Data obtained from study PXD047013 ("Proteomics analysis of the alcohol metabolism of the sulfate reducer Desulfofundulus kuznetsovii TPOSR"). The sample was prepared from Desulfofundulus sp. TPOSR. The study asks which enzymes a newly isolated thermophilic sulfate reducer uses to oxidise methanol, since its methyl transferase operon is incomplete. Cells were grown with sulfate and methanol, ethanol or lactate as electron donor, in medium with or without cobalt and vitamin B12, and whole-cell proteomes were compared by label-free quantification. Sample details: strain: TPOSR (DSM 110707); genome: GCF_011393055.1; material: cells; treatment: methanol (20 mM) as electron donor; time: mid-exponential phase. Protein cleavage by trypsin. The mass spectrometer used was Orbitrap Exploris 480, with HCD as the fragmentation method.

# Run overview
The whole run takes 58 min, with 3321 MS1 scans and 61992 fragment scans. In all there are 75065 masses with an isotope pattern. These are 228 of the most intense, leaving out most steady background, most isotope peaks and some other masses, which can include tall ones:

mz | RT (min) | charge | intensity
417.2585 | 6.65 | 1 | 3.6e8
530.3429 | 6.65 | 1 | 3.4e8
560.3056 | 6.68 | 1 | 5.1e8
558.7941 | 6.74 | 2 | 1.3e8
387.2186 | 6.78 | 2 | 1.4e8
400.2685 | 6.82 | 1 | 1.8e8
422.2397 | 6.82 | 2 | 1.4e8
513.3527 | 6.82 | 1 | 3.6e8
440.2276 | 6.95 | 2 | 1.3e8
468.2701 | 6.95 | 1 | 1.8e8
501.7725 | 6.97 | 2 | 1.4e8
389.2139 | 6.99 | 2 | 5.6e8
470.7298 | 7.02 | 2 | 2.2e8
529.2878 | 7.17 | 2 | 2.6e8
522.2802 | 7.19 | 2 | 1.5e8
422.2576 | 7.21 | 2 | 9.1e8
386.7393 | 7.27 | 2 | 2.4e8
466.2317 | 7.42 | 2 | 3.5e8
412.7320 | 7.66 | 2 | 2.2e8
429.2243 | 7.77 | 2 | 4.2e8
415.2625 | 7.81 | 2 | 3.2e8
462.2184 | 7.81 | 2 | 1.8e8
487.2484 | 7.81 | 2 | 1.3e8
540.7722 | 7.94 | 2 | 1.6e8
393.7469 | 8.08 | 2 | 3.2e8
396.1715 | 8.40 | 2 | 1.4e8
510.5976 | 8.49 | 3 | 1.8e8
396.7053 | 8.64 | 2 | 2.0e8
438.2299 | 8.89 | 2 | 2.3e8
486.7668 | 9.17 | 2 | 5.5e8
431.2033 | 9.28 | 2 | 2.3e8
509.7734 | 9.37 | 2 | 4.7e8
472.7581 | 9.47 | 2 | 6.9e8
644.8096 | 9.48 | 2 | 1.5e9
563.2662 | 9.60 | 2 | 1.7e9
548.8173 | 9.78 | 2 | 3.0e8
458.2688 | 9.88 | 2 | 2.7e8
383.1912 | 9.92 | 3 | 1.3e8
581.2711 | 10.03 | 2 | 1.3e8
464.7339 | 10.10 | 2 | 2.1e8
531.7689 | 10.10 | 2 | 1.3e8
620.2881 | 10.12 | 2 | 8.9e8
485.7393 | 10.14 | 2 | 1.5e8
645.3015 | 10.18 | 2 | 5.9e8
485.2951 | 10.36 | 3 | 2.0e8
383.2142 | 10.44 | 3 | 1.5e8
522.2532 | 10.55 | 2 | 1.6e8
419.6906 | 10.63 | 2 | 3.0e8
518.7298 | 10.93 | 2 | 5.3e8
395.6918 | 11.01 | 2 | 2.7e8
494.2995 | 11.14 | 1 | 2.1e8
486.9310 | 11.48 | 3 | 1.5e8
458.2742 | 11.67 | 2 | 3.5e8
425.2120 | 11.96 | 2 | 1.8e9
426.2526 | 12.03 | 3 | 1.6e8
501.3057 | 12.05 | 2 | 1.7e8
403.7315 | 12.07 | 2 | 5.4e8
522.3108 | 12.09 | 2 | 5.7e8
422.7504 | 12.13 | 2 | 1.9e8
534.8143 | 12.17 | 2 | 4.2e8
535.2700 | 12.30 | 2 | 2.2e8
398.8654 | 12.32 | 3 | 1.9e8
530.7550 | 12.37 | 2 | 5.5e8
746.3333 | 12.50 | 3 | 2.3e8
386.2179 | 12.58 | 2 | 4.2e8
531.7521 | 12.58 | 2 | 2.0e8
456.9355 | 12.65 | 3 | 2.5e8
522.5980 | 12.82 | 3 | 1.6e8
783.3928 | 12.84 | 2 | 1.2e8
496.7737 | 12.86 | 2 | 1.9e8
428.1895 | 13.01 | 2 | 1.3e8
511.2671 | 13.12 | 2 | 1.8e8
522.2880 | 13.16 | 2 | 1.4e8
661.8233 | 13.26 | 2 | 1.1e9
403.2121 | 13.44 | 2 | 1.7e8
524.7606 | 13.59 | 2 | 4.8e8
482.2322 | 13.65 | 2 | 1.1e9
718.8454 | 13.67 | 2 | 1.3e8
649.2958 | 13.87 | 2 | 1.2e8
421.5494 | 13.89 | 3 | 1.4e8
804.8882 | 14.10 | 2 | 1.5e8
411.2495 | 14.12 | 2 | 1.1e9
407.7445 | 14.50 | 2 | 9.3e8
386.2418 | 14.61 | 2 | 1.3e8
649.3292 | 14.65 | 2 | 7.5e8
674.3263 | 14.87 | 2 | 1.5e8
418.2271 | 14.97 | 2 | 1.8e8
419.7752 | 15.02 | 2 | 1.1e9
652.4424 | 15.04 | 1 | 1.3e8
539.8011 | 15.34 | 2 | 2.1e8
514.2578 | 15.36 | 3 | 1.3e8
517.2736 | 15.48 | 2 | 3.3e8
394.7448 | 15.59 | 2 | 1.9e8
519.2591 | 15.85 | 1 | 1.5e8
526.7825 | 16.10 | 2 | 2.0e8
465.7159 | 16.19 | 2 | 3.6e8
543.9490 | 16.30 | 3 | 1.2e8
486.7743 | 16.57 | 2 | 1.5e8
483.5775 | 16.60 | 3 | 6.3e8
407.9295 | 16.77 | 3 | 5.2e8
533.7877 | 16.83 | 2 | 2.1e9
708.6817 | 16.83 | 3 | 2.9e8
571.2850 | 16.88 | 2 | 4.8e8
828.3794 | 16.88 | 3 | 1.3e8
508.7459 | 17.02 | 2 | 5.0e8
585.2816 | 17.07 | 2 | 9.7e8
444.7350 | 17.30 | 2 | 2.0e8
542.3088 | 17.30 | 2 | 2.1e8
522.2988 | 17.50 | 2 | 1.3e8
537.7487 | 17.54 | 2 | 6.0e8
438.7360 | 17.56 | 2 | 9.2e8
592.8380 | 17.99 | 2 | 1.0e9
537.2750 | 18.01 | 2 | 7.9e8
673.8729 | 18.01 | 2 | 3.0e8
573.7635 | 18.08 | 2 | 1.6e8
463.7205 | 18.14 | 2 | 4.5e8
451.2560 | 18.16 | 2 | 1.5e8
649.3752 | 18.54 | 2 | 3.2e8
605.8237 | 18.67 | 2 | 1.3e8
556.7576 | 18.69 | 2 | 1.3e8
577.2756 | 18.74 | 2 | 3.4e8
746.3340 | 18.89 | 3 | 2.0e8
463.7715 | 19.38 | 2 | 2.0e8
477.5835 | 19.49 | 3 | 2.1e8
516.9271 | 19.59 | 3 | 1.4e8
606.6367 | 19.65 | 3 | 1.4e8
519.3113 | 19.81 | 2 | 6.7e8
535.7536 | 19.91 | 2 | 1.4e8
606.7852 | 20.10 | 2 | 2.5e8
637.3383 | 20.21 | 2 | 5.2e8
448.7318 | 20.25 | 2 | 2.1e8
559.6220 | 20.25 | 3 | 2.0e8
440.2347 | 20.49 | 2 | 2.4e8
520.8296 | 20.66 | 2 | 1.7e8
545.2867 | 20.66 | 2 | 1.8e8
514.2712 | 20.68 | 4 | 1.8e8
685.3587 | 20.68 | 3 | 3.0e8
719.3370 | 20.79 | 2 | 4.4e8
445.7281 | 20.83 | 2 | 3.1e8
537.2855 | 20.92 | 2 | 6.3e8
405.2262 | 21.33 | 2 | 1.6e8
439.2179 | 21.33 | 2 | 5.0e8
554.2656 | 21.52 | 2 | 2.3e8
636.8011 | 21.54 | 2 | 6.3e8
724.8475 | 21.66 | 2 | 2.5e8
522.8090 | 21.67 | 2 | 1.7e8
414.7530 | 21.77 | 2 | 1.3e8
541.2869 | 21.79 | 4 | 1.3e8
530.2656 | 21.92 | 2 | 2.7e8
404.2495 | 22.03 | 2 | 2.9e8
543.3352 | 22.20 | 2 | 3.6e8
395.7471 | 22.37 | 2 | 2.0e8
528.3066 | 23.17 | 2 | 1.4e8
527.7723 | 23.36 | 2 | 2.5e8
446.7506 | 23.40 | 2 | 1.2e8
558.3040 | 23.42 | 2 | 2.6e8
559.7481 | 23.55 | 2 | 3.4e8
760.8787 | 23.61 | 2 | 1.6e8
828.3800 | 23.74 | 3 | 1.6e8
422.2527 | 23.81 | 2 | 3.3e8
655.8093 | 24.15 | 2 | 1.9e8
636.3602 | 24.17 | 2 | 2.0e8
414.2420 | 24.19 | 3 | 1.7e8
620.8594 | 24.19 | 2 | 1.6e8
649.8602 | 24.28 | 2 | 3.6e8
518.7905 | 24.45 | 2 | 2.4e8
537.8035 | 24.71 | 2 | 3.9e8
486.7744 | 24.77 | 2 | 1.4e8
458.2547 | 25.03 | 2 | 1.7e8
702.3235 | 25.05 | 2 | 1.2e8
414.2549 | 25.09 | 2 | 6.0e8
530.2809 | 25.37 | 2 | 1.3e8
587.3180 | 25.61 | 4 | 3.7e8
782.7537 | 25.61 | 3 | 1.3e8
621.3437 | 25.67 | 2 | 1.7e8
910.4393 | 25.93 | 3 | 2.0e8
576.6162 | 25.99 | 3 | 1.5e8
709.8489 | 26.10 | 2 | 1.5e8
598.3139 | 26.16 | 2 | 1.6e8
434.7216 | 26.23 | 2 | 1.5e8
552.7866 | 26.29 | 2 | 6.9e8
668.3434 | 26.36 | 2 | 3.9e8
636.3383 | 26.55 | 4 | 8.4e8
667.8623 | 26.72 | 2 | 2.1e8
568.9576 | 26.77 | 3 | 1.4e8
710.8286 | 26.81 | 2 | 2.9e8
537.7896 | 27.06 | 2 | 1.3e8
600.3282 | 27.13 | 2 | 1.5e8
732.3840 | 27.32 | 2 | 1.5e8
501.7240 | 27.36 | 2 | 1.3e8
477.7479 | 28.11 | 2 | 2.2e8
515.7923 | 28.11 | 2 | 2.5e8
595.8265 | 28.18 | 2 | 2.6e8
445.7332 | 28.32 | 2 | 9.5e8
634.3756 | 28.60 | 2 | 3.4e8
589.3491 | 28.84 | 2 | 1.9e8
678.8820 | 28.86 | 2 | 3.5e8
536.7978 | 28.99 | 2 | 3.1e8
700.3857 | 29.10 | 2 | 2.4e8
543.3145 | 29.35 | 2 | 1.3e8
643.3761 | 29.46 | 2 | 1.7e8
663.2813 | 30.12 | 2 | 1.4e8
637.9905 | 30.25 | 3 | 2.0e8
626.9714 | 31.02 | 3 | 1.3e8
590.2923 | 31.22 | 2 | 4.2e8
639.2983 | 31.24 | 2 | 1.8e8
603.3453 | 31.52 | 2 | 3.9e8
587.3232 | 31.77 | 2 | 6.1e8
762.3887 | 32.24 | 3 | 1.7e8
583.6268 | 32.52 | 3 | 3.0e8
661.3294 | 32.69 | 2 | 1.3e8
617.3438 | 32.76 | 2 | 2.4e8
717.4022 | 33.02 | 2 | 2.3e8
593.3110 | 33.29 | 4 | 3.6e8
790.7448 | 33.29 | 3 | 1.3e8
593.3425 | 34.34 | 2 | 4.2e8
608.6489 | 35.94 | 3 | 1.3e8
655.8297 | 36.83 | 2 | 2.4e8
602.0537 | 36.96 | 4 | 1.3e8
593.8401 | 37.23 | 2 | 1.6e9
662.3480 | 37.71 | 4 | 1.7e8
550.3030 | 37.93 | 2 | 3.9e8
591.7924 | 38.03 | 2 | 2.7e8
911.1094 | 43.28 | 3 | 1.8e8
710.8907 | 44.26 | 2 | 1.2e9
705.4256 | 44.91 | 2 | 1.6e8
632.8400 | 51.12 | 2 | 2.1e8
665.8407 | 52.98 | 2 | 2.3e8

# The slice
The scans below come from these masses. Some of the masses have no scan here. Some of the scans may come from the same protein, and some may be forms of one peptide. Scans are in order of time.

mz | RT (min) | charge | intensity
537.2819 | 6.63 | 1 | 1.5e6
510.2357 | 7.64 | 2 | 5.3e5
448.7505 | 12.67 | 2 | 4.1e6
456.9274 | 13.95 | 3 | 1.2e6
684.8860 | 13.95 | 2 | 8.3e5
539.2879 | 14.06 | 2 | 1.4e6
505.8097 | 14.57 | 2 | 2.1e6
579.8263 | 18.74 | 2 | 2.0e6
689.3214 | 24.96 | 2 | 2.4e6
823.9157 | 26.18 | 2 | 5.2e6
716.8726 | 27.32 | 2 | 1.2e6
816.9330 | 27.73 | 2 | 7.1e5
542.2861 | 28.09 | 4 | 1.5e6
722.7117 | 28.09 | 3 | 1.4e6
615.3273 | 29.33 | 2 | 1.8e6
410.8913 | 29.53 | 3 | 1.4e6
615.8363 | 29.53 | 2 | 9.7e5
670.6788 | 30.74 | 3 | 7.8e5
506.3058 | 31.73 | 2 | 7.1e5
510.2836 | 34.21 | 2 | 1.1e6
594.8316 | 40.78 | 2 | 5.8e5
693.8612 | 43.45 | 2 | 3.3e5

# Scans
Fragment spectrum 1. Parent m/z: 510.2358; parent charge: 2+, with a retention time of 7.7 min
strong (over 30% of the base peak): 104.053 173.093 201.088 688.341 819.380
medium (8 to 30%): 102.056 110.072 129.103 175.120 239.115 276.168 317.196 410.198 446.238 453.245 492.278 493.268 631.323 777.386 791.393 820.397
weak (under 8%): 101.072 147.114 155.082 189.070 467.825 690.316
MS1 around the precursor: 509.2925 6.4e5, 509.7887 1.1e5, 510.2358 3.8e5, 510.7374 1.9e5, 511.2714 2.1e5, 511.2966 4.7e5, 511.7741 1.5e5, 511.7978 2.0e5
Candidate peptides:
1. AEMGGQEAAR (prob. 0.99)
Explained peaks:
- imm(Q), 101.07
- imm(E), 102.06
- imm(M), 104.05
- a2, 173.09
- y1, 175.12
- int(MG), 189.07
- b2, 201.09
- y3, 317.20
- y8^2, 410.20
- y4, 446.24
- y6, 631.32
- y7, 688.34
- y8, 819.38

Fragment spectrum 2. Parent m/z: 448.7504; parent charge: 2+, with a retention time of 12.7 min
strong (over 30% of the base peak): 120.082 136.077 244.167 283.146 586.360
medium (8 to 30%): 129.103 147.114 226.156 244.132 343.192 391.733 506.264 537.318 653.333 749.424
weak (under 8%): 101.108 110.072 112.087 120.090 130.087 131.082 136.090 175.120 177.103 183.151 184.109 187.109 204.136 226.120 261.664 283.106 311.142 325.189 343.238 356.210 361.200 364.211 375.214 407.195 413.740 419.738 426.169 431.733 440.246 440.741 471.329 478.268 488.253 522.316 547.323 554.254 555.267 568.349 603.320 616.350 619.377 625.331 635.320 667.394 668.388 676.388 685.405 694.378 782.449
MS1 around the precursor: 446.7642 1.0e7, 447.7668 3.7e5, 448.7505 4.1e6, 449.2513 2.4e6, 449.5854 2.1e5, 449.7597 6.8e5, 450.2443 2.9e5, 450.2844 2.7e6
Candidate peptides:
1. FYDKVPK (prob. 0.99)
Explained peaks:
- imm(K), 101.11
- imm(F), 120.08
- y1-18, 129.10
- y1-17, 130.09
- imm(Y), 136.08
- y1, 147.11
- y2-18, 226.16
- int(DK), 244.13
- y2, 244.17
- a2, 283.15
- b2, 311.14
- y3, 343.24
- y6^2, 375.21
- int(YDK), 407.20
- b3, 426.17
- y4, 471.33
- int(YDKV), 506.26
- y5-18, 568.35
- y5, 586.36
- b5-18, 635.32
- b5, 653.33
- y6, 749.42

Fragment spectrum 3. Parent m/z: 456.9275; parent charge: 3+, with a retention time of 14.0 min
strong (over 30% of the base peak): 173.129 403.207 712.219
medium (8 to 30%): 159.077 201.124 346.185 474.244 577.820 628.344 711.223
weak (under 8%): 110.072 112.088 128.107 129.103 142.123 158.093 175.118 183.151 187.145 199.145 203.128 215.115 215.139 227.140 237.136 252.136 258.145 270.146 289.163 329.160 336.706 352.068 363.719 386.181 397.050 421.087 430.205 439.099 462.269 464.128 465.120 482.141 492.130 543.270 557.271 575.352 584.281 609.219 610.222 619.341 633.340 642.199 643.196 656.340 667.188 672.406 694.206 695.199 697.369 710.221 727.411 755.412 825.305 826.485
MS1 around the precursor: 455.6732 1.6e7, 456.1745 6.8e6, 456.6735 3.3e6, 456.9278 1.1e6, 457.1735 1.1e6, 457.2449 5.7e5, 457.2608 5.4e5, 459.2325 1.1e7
Candidate peptides:
1. ITGRDPGPITSVR (prob. 0.90)
Explained peaks:
- imm(R-17), 112.09
- y1-17, 158.09
- y1, 175.12
- a2, 187.15
- b2, 215.14
- y6^2, 336.71
- y4, 462.27
- y5, 575.35
- y11^2, 577.82
- y12-18^2, 619.34
- y12^2, 628.34
- y6, 672.41
- b7, 697.37
- y8, 826.49

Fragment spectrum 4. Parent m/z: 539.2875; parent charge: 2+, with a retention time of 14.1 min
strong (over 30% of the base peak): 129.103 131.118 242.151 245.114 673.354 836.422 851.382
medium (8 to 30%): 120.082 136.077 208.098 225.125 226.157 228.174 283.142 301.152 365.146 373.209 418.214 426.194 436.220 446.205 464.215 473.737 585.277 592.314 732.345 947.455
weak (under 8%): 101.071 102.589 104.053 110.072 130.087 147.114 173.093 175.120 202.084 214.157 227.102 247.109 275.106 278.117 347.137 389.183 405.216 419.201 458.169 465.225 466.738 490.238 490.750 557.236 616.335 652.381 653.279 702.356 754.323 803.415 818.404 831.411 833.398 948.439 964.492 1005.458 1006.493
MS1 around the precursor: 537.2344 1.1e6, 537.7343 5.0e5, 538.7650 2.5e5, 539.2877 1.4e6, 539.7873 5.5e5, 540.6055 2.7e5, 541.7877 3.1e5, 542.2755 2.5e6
Candidate peptides:
1. IQYGGSVKPE (prob. 0.99)
Explained peaks:
- imm(Q), 101.07
- imm(Y), 136.08
- int(GGS), 202.08
- a2, 214.16
- b2-17, 225.13
- int(KP), 226.16
- y2-18, 227.10
- int(VK), 228.17
- b2, 242.15
- y2, 245.11
- int(YGG), 278.12
- int(GGSV), 301.15
- int(YGGS), 365.15
- y3, 373.21
- b3, 405.22
- y9-18^2, 473.74
- y6, 616.34
- y7, 673.35
- y8-18, 818.40
- y8, 836.42
- y9-17, 947.46

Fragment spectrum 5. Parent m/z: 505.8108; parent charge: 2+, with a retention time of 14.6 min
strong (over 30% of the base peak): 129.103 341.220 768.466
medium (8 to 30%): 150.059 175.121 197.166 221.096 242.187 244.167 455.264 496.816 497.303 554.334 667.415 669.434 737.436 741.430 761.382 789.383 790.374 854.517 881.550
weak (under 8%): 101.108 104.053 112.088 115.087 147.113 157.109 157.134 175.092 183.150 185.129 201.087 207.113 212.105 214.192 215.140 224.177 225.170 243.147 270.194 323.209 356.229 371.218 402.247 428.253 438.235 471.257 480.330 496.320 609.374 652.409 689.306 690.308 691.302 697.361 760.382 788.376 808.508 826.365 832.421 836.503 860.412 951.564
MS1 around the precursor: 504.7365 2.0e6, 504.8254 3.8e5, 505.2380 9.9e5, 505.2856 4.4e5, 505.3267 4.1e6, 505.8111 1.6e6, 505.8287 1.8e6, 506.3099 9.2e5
Candidate peptides:
1. RIPLEQVR (prob. 0.99)
Explained peaks:
- imm(R-17), 112.09
- y1-18, 157.11
- y1, 175.12
- b2, 270.19
- y6^2, 371.22
- y3, 402.25
- b4, 480.33
- p-17^2, 497.30
- b5, 609.37
- b6, 737.44
- y6, 741.43
- a7, 808.51
- b7, 836.50
- y7, 854.52

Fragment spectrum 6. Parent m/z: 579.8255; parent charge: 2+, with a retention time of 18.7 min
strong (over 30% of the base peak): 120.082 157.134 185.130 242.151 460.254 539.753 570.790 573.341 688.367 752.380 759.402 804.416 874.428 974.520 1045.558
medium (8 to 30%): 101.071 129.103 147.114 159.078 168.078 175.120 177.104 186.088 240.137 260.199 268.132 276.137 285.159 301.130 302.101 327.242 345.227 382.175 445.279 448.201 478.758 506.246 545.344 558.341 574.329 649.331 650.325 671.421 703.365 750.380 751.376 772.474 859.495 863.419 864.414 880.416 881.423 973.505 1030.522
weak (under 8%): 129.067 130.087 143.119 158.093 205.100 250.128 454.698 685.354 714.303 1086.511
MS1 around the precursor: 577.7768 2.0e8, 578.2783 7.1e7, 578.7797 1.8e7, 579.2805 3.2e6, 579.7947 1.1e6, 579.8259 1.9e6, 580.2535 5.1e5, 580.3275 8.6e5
Candidate peptides:
1. IAGLTEEAQVK (prob. 0.99)
Explained peaks:
- imm(Q), 101.07
- y1-18, 129.10
- y1-17, 130.09
- y1, 147.11
- a2, 157.13
- b2, 185.13
- b3, 242.15
- y4, 445.28
- y9-18^2, 478.76
- y5, 574.33
- y6-18, 685.35
- y6, 703.37
- y7, 804.42
- y9, 974.52
- y10, 1045.56

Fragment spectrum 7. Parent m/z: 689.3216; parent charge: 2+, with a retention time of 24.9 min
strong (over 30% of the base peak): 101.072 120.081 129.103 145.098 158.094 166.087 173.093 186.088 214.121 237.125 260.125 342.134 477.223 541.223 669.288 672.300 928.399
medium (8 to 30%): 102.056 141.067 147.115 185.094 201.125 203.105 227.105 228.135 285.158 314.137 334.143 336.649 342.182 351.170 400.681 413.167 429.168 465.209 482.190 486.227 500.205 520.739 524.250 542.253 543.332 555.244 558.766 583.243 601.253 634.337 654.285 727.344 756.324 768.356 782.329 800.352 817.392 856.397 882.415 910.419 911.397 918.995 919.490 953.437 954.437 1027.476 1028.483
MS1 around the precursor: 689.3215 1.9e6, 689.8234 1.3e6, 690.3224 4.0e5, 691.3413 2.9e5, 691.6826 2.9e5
Candidate peptides:
1. TASPEDAQQVNAF (prob. 0.99)
Explained peaks:
- imm(Q), 101.07
- imm(E), 102.06
- imm(F), 120.08
- a2, 145.10
- y1, 166.09
- b2, 173.09
- y2, 237.13
- b3, 260.13
- int(VNA), 285.16
- int(SPE), 314.14
- y3-17, 334.14
- int(PED), 342.13
- int(QVN), 342.18
- y3, 351.17
- int(PEDA), 413.17
- b5, 486.23
- b6-18, 583.24
- b6, 601.25
- b7-18, 654.29
- int(PEDAQQ), 669.29
- b7, 672.30
- b8-18, 782.33
- b8, 800.35
- b9, 928.40
- b10, 1027.48
- b10 13C, 1028.48

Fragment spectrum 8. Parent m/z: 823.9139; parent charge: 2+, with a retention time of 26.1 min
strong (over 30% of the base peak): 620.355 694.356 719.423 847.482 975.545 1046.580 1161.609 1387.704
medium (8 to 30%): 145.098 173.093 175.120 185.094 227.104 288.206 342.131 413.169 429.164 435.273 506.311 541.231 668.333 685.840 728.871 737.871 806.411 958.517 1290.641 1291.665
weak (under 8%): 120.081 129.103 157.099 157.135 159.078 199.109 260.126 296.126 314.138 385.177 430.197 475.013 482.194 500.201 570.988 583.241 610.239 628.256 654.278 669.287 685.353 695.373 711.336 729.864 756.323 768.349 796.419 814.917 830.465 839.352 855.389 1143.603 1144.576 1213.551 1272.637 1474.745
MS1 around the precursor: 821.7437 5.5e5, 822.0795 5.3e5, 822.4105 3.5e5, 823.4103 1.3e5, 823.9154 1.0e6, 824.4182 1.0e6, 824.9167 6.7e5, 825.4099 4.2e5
Against scan 7, the neutral mass is about 269.18 Da heavier. The peaks in common include scan 7's b2 and b3. Moved by the same mass: scan 7's y1 to 435.27 (y3 here), y2 to 506.31 (y4 here), y3 to 620.36 (y5 here).
Candidate peptides:
1. TASPEDAQQVNAFIR (prob. 0.99)
Explained peaks:
- imm(F), 120.08
- a2, 145.10
- int(SP-28), 157.10
- int(AS), 159.08
- b2, 173.09
- y1, 175.12
- int(SP), 185.09
- int(PE-28), 199.11
- int(PE), 227.10
- b3, 260.13
- y2, 288.21
- int(SPE-18), 296.13
- int(SPE), 314.14
- int(PED), 342.13
- int(PEDA), 413.17
- int(SPED), 429.16
- y3, 435.27
- y4, 506.31
- int(PEDAQ), 541.23
- b6-18, 583.24
- y5, 620.36
- b7-18, 654.28
- int(PEDAQQ), 669.29
- y12-18^2, 685.35
- y12-17^2, 685.84
- y12^2, 694.36
- y6, 719.42
- y13-18^2, 728.87
- y13^2, 737.87
- p-18^2, 814.92
- y7, 847.48
- y8-17, 958.52
- y8, 975.55
- y9, 1046.58
- y10-18, 1143.60
- y10-17, 1144.58
- y10, 1161.61
- y11-18, 1272.64
- y11, 1290.64
- y12, 1387.70
- y13, 1474.75

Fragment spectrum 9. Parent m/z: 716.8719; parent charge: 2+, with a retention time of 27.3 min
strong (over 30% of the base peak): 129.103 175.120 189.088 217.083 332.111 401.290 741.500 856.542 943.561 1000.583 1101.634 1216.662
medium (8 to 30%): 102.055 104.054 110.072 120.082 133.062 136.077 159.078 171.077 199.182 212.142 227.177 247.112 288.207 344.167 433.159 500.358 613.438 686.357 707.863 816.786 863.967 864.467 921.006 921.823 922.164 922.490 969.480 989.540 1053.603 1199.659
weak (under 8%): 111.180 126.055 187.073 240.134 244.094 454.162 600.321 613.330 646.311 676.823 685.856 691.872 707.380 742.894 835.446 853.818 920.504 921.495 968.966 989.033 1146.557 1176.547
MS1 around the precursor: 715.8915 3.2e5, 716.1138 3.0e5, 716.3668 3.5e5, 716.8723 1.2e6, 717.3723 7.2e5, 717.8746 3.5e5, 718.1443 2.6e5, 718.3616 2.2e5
Candidate peptides:
1. SEDTGSDQLVLIR (prob. 0.99)
Explained peaks:
- imm(E), 102.06
- int(TG), 159.08
- y1, 175.12
- a2, 189.09
- int(LI-28), 199.18
- b2, 217.08
- int(LI), 227.18
- int(DQ), 244.09
- y2, 288.21
- b3, 332.11
- y3, 401.29
- b4, 433.16
- y4, 500.36
- y11-17^2, 600.32
- y5, 613.44
- p-18^2, 707.86
- y6, 741.50
- y8, 943.56
- y9, 1000.58
- y10, 1101.63
- y11, 1216.66

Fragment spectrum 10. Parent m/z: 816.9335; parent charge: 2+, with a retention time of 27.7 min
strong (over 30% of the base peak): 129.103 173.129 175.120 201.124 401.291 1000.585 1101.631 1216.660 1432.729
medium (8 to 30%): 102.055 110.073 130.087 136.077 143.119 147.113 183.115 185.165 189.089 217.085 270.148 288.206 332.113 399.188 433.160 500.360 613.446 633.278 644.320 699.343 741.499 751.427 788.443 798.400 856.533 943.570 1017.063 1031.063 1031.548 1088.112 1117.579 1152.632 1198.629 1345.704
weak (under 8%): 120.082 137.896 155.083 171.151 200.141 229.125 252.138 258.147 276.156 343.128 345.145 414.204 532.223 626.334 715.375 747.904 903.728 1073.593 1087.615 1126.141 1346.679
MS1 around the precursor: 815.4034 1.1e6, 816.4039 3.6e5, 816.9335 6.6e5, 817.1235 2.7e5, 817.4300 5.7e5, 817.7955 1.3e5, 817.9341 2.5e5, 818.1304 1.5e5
Against scan 9, the neutral mass is about 200.12 Da heavier. Shared peaks include that scan's y3, y4, y5, y6, y8, y9, y10 and y11. Shifted by that mass: scan 9's b3 to 532.22 (b5 here), b4 to 633.28 (b6 here).
Candidate peptides:
1. VTSEDTGSDQLVLIR (prob. 0.99)
Explained peaks:
- imm(E), 102.06
- a2, 173.13
- y1, 175.12
- b2-18, 183.12
- int(TS), 189.09
- b2, 201.12
- int(SE), 217.09
- b3-18, 270.15
- y2, 288.21
- int(SED), 332.11
- b4-18, 399.19
- y3, 401.29
- int(TSED), 433.16
- y4, 500.36
- b5, 532.22
- y5, 613.45
- b6, 633.28
- y6, 741.50
- y7, 856.53
- y8, 943.57
- y9, 1000.59
- y10, 1101.63
- y11, 1216.66
- y12, 1345.70
- y13, 1432.73

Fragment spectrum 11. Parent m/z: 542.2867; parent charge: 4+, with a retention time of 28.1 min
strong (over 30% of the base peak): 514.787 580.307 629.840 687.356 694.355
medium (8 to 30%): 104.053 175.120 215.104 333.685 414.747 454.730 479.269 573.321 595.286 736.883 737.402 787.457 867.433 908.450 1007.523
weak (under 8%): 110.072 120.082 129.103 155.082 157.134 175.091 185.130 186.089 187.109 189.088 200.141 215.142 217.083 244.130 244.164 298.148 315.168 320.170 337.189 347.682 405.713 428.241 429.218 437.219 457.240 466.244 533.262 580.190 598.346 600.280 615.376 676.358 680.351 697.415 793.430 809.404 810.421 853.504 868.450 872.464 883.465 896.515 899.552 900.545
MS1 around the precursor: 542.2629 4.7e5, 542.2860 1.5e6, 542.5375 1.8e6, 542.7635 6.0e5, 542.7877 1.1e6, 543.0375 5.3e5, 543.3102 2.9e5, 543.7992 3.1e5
Candidate peptides:
1. LSHQEVVDVMAENVGNLRR (prob. 0.99)
Explained peaks:
- imm(M), 104.05
- imm(H), 110.07
- y1, 175.12
- int(VD-28), 187.11
- int(VD), 215.10
- b5^2, 298.15
- b3-18, 320.17
- b6^2, 347.68
- y7^2, 414.75
- b8^2, 454.73
- b4, 466.24
- y8^2, 479.27
- y9^2, 514.79
- y10^2, 580.31
- b5, 595.29
- y5-17, 598.35
- y5, 615.38
- y11^2, 629.84
- y12^2, 687.36
- b6, 694.36
- y6-17, 697.42
- y13^2, 736.88
- b7, 793.43
- b8, 908.45
- b9, 1007.52

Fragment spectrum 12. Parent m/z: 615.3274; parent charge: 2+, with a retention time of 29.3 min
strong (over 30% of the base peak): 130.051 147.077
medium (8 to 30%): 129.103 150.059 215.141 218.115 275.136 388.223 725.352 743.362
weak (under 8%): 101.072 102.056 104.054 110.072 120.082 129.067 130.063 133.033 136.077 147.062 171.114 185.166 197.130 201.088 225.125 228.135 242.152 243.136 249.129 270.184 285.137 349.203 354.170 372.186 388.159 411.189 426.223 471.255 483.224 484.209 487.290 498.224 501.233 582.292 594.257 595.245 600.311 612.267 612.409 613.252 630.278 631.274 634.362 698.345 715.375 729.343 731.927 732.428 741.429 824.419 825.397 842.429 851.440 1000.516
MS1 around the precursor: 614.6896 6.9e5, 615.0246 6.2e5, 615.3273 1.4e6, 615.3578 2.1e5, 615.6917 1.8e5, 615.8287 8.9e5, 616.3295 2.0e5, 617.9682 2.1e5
Candidate peptides:
1. ELEGSNIVLGAQ (prob. 0.99)
Explained peaks:
- imm(Q), 101.07
- a1, 102.06
- y1-18, 129.07
- y1-17, 130.05
- y1, 147.08
- int(LG), 171.11
- y2-17, 201.09
- a2, 215.14
- y2, 218.12
- b2-18, 225.13
- int(NI), 228.14
- int(LGA), 242.15
- b2, 243.14
- int(VLG), 270.18
- y3, 275.14
- b3-18, 354.17
- y4, 388.22
- b4-18, 411.19
- y5, 487.29
- b5-18, 498.22
- b6-18, 612.27
- b6-17, 613.25
- b6, 630.28
- b7-18, 725.35
- b7, 743.36
- b8-18, 824.42
- b8-17, 825.40
- b8, 842.43

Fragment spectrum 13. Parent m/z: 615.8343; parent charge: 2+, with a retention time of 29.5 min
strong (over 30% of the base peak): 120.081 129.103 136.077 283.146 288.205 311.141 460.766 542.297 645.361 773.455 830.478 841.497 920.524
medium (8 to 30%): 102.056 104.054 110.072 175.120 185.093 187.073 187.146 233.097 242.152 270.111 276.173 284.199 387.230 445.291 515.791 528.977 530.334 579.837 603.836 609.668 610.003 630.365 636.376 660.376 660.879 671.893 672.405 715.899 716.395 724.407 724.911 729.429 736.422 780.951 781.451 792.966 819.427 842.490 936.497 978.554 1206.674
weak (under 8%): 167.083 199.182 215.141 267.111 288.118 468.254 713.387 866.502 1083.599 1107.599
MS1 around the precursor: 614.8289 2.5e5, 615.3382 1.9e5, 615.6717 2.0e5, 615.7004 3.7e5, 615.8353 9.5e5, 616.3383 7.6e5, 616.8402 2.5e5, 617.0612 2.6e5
Candidate peptides:
1. FYFKDIEIR (prob. 0.99)
Explained peaks:
- imm(E), 102.06
- imm(F), 120.08
- imm(Y), 136.08
- y1, 175.12
- int(FK), 276.17
- a2, 283.15
- y2, 288.21
- b2, 311.14
- y6^2, 387.23
- y7^2, 460.77
- y4, 530.33
- y8^2, 542.30
- y5, 645.36
- y6, 773.46
- y7, 920.52
- y8, 1083.60
Probable co-eluting peptide: LGIIQIVEHPALDAARK, charge 3, m/z 615.37; its peaks: b3 284.20, y4 445.29, y8 841.50, y9 978.55, y10 1107.60, y11 1206.67

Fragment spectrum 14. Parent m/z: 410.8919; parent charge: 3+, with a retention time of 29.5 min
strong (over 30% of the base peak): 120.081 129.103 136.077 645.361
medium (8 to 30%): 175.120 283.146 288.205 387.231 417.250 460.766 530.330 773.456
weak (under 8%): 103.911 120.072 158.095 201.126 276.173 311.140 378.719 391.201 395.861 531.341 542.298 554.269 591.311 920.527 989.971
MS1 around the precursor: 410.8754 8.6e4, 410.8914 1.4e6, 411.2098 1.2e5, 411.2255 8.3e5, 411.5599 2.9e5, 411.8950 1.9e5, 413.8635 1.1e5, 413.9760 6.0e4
Same neutral mass as scan 13, at another charge and at about the same time. Shared peaks include that scan's y2, y4, y5, y6, y6^2, y7, y7^2 and y8^2.
Candidate peptides:
1. FYFKDIEIR (prob. 0.99)
Explained peaks:
- imm(F), 120.08
- imm(Y), 136.08
- y1-17, 158.10
- y1, 175.12
- int(FK), 276.17
- a2, 283.15
- y2, 288.21
- b2, 311.14
- y6-17^2, 378.72
- y6^2, 387.23
- int(FKD), 391.20
- y3, 417.25
- y7^2, 460.77
- y4, 530.33
- y8^2, 542.30
- y5, 645.36
- y6, 773.46
- y7, 920.53

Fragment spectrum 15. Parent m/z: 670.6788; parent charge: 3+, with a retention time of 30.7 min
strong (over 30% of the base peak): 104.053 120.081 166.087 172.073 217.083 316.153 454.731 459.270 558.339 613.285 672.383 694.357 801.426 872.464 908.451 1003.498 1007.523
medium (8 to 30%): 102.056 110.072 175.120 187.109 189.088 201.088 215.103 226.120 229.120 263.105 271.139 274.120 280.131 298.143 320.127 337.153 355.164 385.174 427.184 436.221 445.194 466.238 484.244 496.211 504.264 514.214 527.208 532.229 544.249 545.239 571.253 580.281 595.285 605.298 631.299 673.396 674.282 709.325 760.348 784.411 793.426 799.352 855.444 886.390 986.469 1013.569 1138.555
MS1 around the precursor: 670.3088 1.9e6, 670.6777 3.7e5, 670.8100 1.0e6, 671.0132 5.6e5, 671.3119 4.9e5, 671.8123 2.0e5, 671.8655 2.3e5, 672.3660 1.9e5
Compared with scan 11, the neutral mass is about 156.10 Da lighter. Recurring here: that scan's b4, b5, b6, b7, b8, b8^2, b9 and y1. Moved by the same mass: scan 11's y5 to 459.27 (y4 here).
Candidate peptides:
1. LSHQEVVDVMAENVGNLR (prob. 0.99)
Explained peaks:
- imm(E), 102.06
- imm(M), 104.05
- imm(H), 110.07
- int(GN), 172.07
- y1, 175.12
- int(VD-28), 187.11
- int(AE), 201.09
- int(VD), 215.10
- int(EV), 229.12
- b8^2, 454.73
- y4, 459.27
- b4, 466.24
- b9^2, 504.26
- y5, 558.34
- b5, 595.29
- b11^2, 605.30
- y6, 672.38
- b6, 694.36
- b7, 793.43
- y7, 801.43
- y8-17, 855.44
- y8, 872.46
- b8, 908.45
- y9-17, 986.47
- y9, 1003.50
- b9, 1007.52
- b10, 1138.56

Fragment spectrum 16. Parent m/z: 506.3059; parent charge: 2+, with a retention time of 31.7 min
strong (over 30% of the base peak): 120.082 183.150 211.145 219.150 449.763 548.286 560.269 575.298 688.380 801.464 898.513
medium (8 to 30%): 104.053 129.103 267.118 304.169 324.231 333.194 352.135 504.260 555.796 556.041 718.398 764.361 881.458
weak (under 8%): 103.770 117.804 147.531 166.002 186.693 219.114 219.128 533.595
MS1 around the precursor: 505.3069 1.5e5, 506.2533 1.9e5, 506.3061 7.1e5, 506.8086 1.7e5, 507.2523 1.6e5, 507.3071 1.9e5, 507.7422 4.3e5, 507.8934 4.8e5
Candidate peptides:
1. IPLLAGNWK (prob. 0.99)
Explained peaks:
- y1-18, 129.10
- a2, 183.15
- b2, 211.15
- b3, 324.23
- y2, 333.19
- y8^2, 449.76
- y4, 504.26
- y5, 575.30
- y6, 688.38
- y7, 801.46
- y8, 898.51

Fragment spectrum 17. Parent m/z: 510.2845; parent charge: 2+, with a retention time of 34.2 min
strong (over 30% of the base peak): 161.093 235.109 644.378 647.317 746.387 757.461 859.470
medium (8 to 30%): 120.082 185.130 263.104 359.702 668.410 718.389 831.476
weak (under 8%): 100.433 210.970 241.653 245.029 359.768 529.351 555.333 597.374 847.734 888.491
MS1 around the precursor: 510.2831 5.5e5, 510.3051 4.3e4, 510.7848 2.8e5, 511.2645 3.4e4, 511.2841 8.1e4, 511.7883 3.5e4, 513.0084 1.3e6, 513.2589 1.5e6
Candidate peptides:
1. DFIDRVIAA (prob. 0.99)
Explained peaks:
- imm(F), 120.08
- y2, 161.09
- int(IA), 185.13
- a2, 235.11
- b2, 263.10
- y5, 529.35
- y6, 644.38
- b5, 647.32
- a6, 718.39
- b6, 746.39
- y7, 757.46
- a7, 831.48
- b7, 859.47

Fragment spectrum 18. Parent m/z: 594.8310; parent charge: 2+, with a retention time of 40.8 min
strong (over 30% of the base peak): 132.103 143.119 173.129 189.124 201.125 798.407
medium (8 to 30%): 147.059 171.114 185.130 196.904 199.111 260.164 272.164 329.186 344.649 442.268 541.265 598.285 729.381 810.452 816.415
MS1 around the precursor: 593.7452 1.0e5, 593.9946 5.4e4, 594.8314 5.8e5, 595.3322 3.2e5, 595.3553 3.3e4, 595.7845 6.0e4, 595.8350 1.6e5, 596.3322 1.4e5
Candidate peptides:
1. SLAGLSSAELAGL (prob. 0.99)
Explained peaks:
- y1, 132.10
- y2-18, 171.11
- a2, 173.13
- int(LA), 185.13
- y2, 189.12
- b2, 201.13
- y3, 260.16
- b3, 272.16
- b4, 329.19
- b5, 442.27
- y8-18, 729.38
- b9-18, 798.41
- b9, 816.42

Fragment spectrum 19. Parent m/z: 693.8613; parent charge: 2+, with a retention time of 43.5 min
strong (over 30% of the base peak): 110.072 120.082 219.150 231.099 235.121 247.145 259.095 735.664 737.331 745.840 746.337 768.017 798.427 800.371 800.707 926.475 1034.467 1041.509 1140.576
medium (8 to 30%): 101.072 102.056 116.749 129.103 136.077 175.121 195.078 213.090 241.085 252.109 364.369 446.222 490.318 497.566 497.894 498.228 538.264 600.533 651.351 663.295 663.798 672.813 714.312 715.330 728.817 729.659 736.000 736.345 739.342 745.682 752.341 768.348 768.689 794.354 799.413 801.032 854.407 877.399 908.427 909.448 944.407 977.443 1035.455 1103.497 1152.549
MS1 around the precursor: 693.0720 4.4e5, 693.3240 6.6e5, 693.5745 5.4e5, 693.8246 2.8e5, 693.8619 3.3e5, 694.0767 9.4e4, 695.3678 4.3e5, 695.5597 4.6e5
Candidate peptides:
1. VFVDQFLDFTR (prob. 0.99)
Explained peaks:
- imm(Q), 101.07
- imm(F), 120.08
- y1, 175.12
- a2, 219.15
- b2, 247.15
- y4, 538.26
- y5, 651.35
- y6, 798.43
- y7-17, 909.45
- y7, 926.48
- y8, 1041.51
- y9, 1140.58

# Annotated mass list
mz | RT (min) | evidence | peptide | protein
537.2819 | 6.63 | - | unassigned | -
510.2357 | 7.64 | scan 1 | AEMGGQEAAR | tpiA
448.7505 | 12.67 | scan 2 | FYDKVPK | DctP family TRAP transporter solute-binding subunit (A0A6N7IM54)
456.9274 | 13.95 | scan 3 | ITGRDPGPITSVR | Stage II sporulation protein D (A0A1M6DV76)
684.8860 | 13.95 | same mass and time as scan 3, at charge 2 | ITGRDPGPITSVR | Stage II sporulation protein D (A0A1M6DV76)
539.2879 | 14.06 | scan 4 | IQYGGSVKPE | tpiA
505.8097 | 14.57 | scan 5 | RIPLEQVR | Stage II sporulation protein D (A0A1M6DV76)
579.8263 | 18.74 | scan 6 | IAGLTEEAQVK | 2-oxoglutarate reductase (A0A1M6CW12)
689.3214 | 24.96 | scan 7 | TASPEDAQQVNAF | tpiA
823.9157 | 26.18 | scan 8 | TASPEDAQQVNAFIR | tpiA
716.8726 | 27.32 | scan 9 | SEDTGSDQLVLIR | Stage III sporulation protein AG (A0A1M6GJA3)
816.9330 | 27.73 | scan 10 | VTSEDTGSDQLVLIR | Stage III sporulation protein AG (A0A1M6GJA3)
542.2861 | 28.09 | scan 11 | LSHQEVVDVMAENVGNLRR | Probable 6-oxopurine nucleoside phosphorylase (A0A1M6EJX7)
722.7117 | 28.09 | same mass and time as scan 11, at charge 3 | LSHQEVVDVMAENVGNLRR | Probable 6-oxopurine nucleoside phosphorylase (A0A1M6EJX7)
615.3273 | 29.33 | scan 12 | ELEGSNIVLGAQ | tpiA
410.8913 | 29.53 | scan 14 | FYFKDIEIR | Stage II sporulation protein D (A0A1M6DV76)
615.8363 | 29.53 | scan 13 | FYFKDIEIR | Stage II sporulation protein D (A0A1M6DV76)
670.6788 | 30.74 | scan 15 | LSHQEVVDVMAENVGNLR | Probable 6-oxopurine nucleoside phosphorylase (A0A1M6EJX7)
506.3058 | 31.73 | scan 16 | IPLLAGNWK | tpiA
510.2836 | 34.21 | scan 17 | DFIDRVIAA | DctP family TRAP transporter solute-binding subunit (A0A6N7IM54)
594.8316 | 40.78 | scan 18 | SLAGLSSAELAGL | tpiA
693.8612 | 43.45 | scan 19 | VFVDQFLDFTR | Probable 6-oxopurine nucleoside phosphorylase (A0A1M6EJX7)

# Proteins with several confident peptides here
- Scans 1, 4, 7, 8, 12, 16 and 18: 7 peptides of Triosephosphate isomerase (tpiA, A0A1M6C4Q7, Desulfofundulus thermosubterraneus). These scans cover residues 3-11, 53-64, 150-162, 177-191, 195-204 and 208-217 of its 253 residues.
- Scans 2 and 17: 2 peptides of DctP family TRAP transporter solute-binding subunit (GFC01_00345, A0A6N7IM54, Desulfofundulus thermobenzoicus). These scans cover residues 347-362 of its 364 residues.
- Scans 3, 5, 13 and 14: 3 peptides of Stage II sporulation protein D (SAMN02745219_01014, A0A1M6DV76, Desulfofundulus thermosubterraneus). These scans cover residues 195-202, 208-220 and 303-311 of its 315 residues.
- Scans 9 and 10: 2 peptides of Stage III sporulation protein AG (SAMN02745219_01754, A0A1M6GJA3, Desulfofundulus thermosubterraneus). These scans cover residues 137-151 of its 212 residues.
- Scans 11, 15 and 19: 3 peptides of Probable 6-oxopurine nucleoside phosphorylase (SAMN02745219_01221, A0A1M6EJX7, Desulfofundulus thermosubterraneus). These scans cover residues 98-108 and 214-232 of its 260 residues.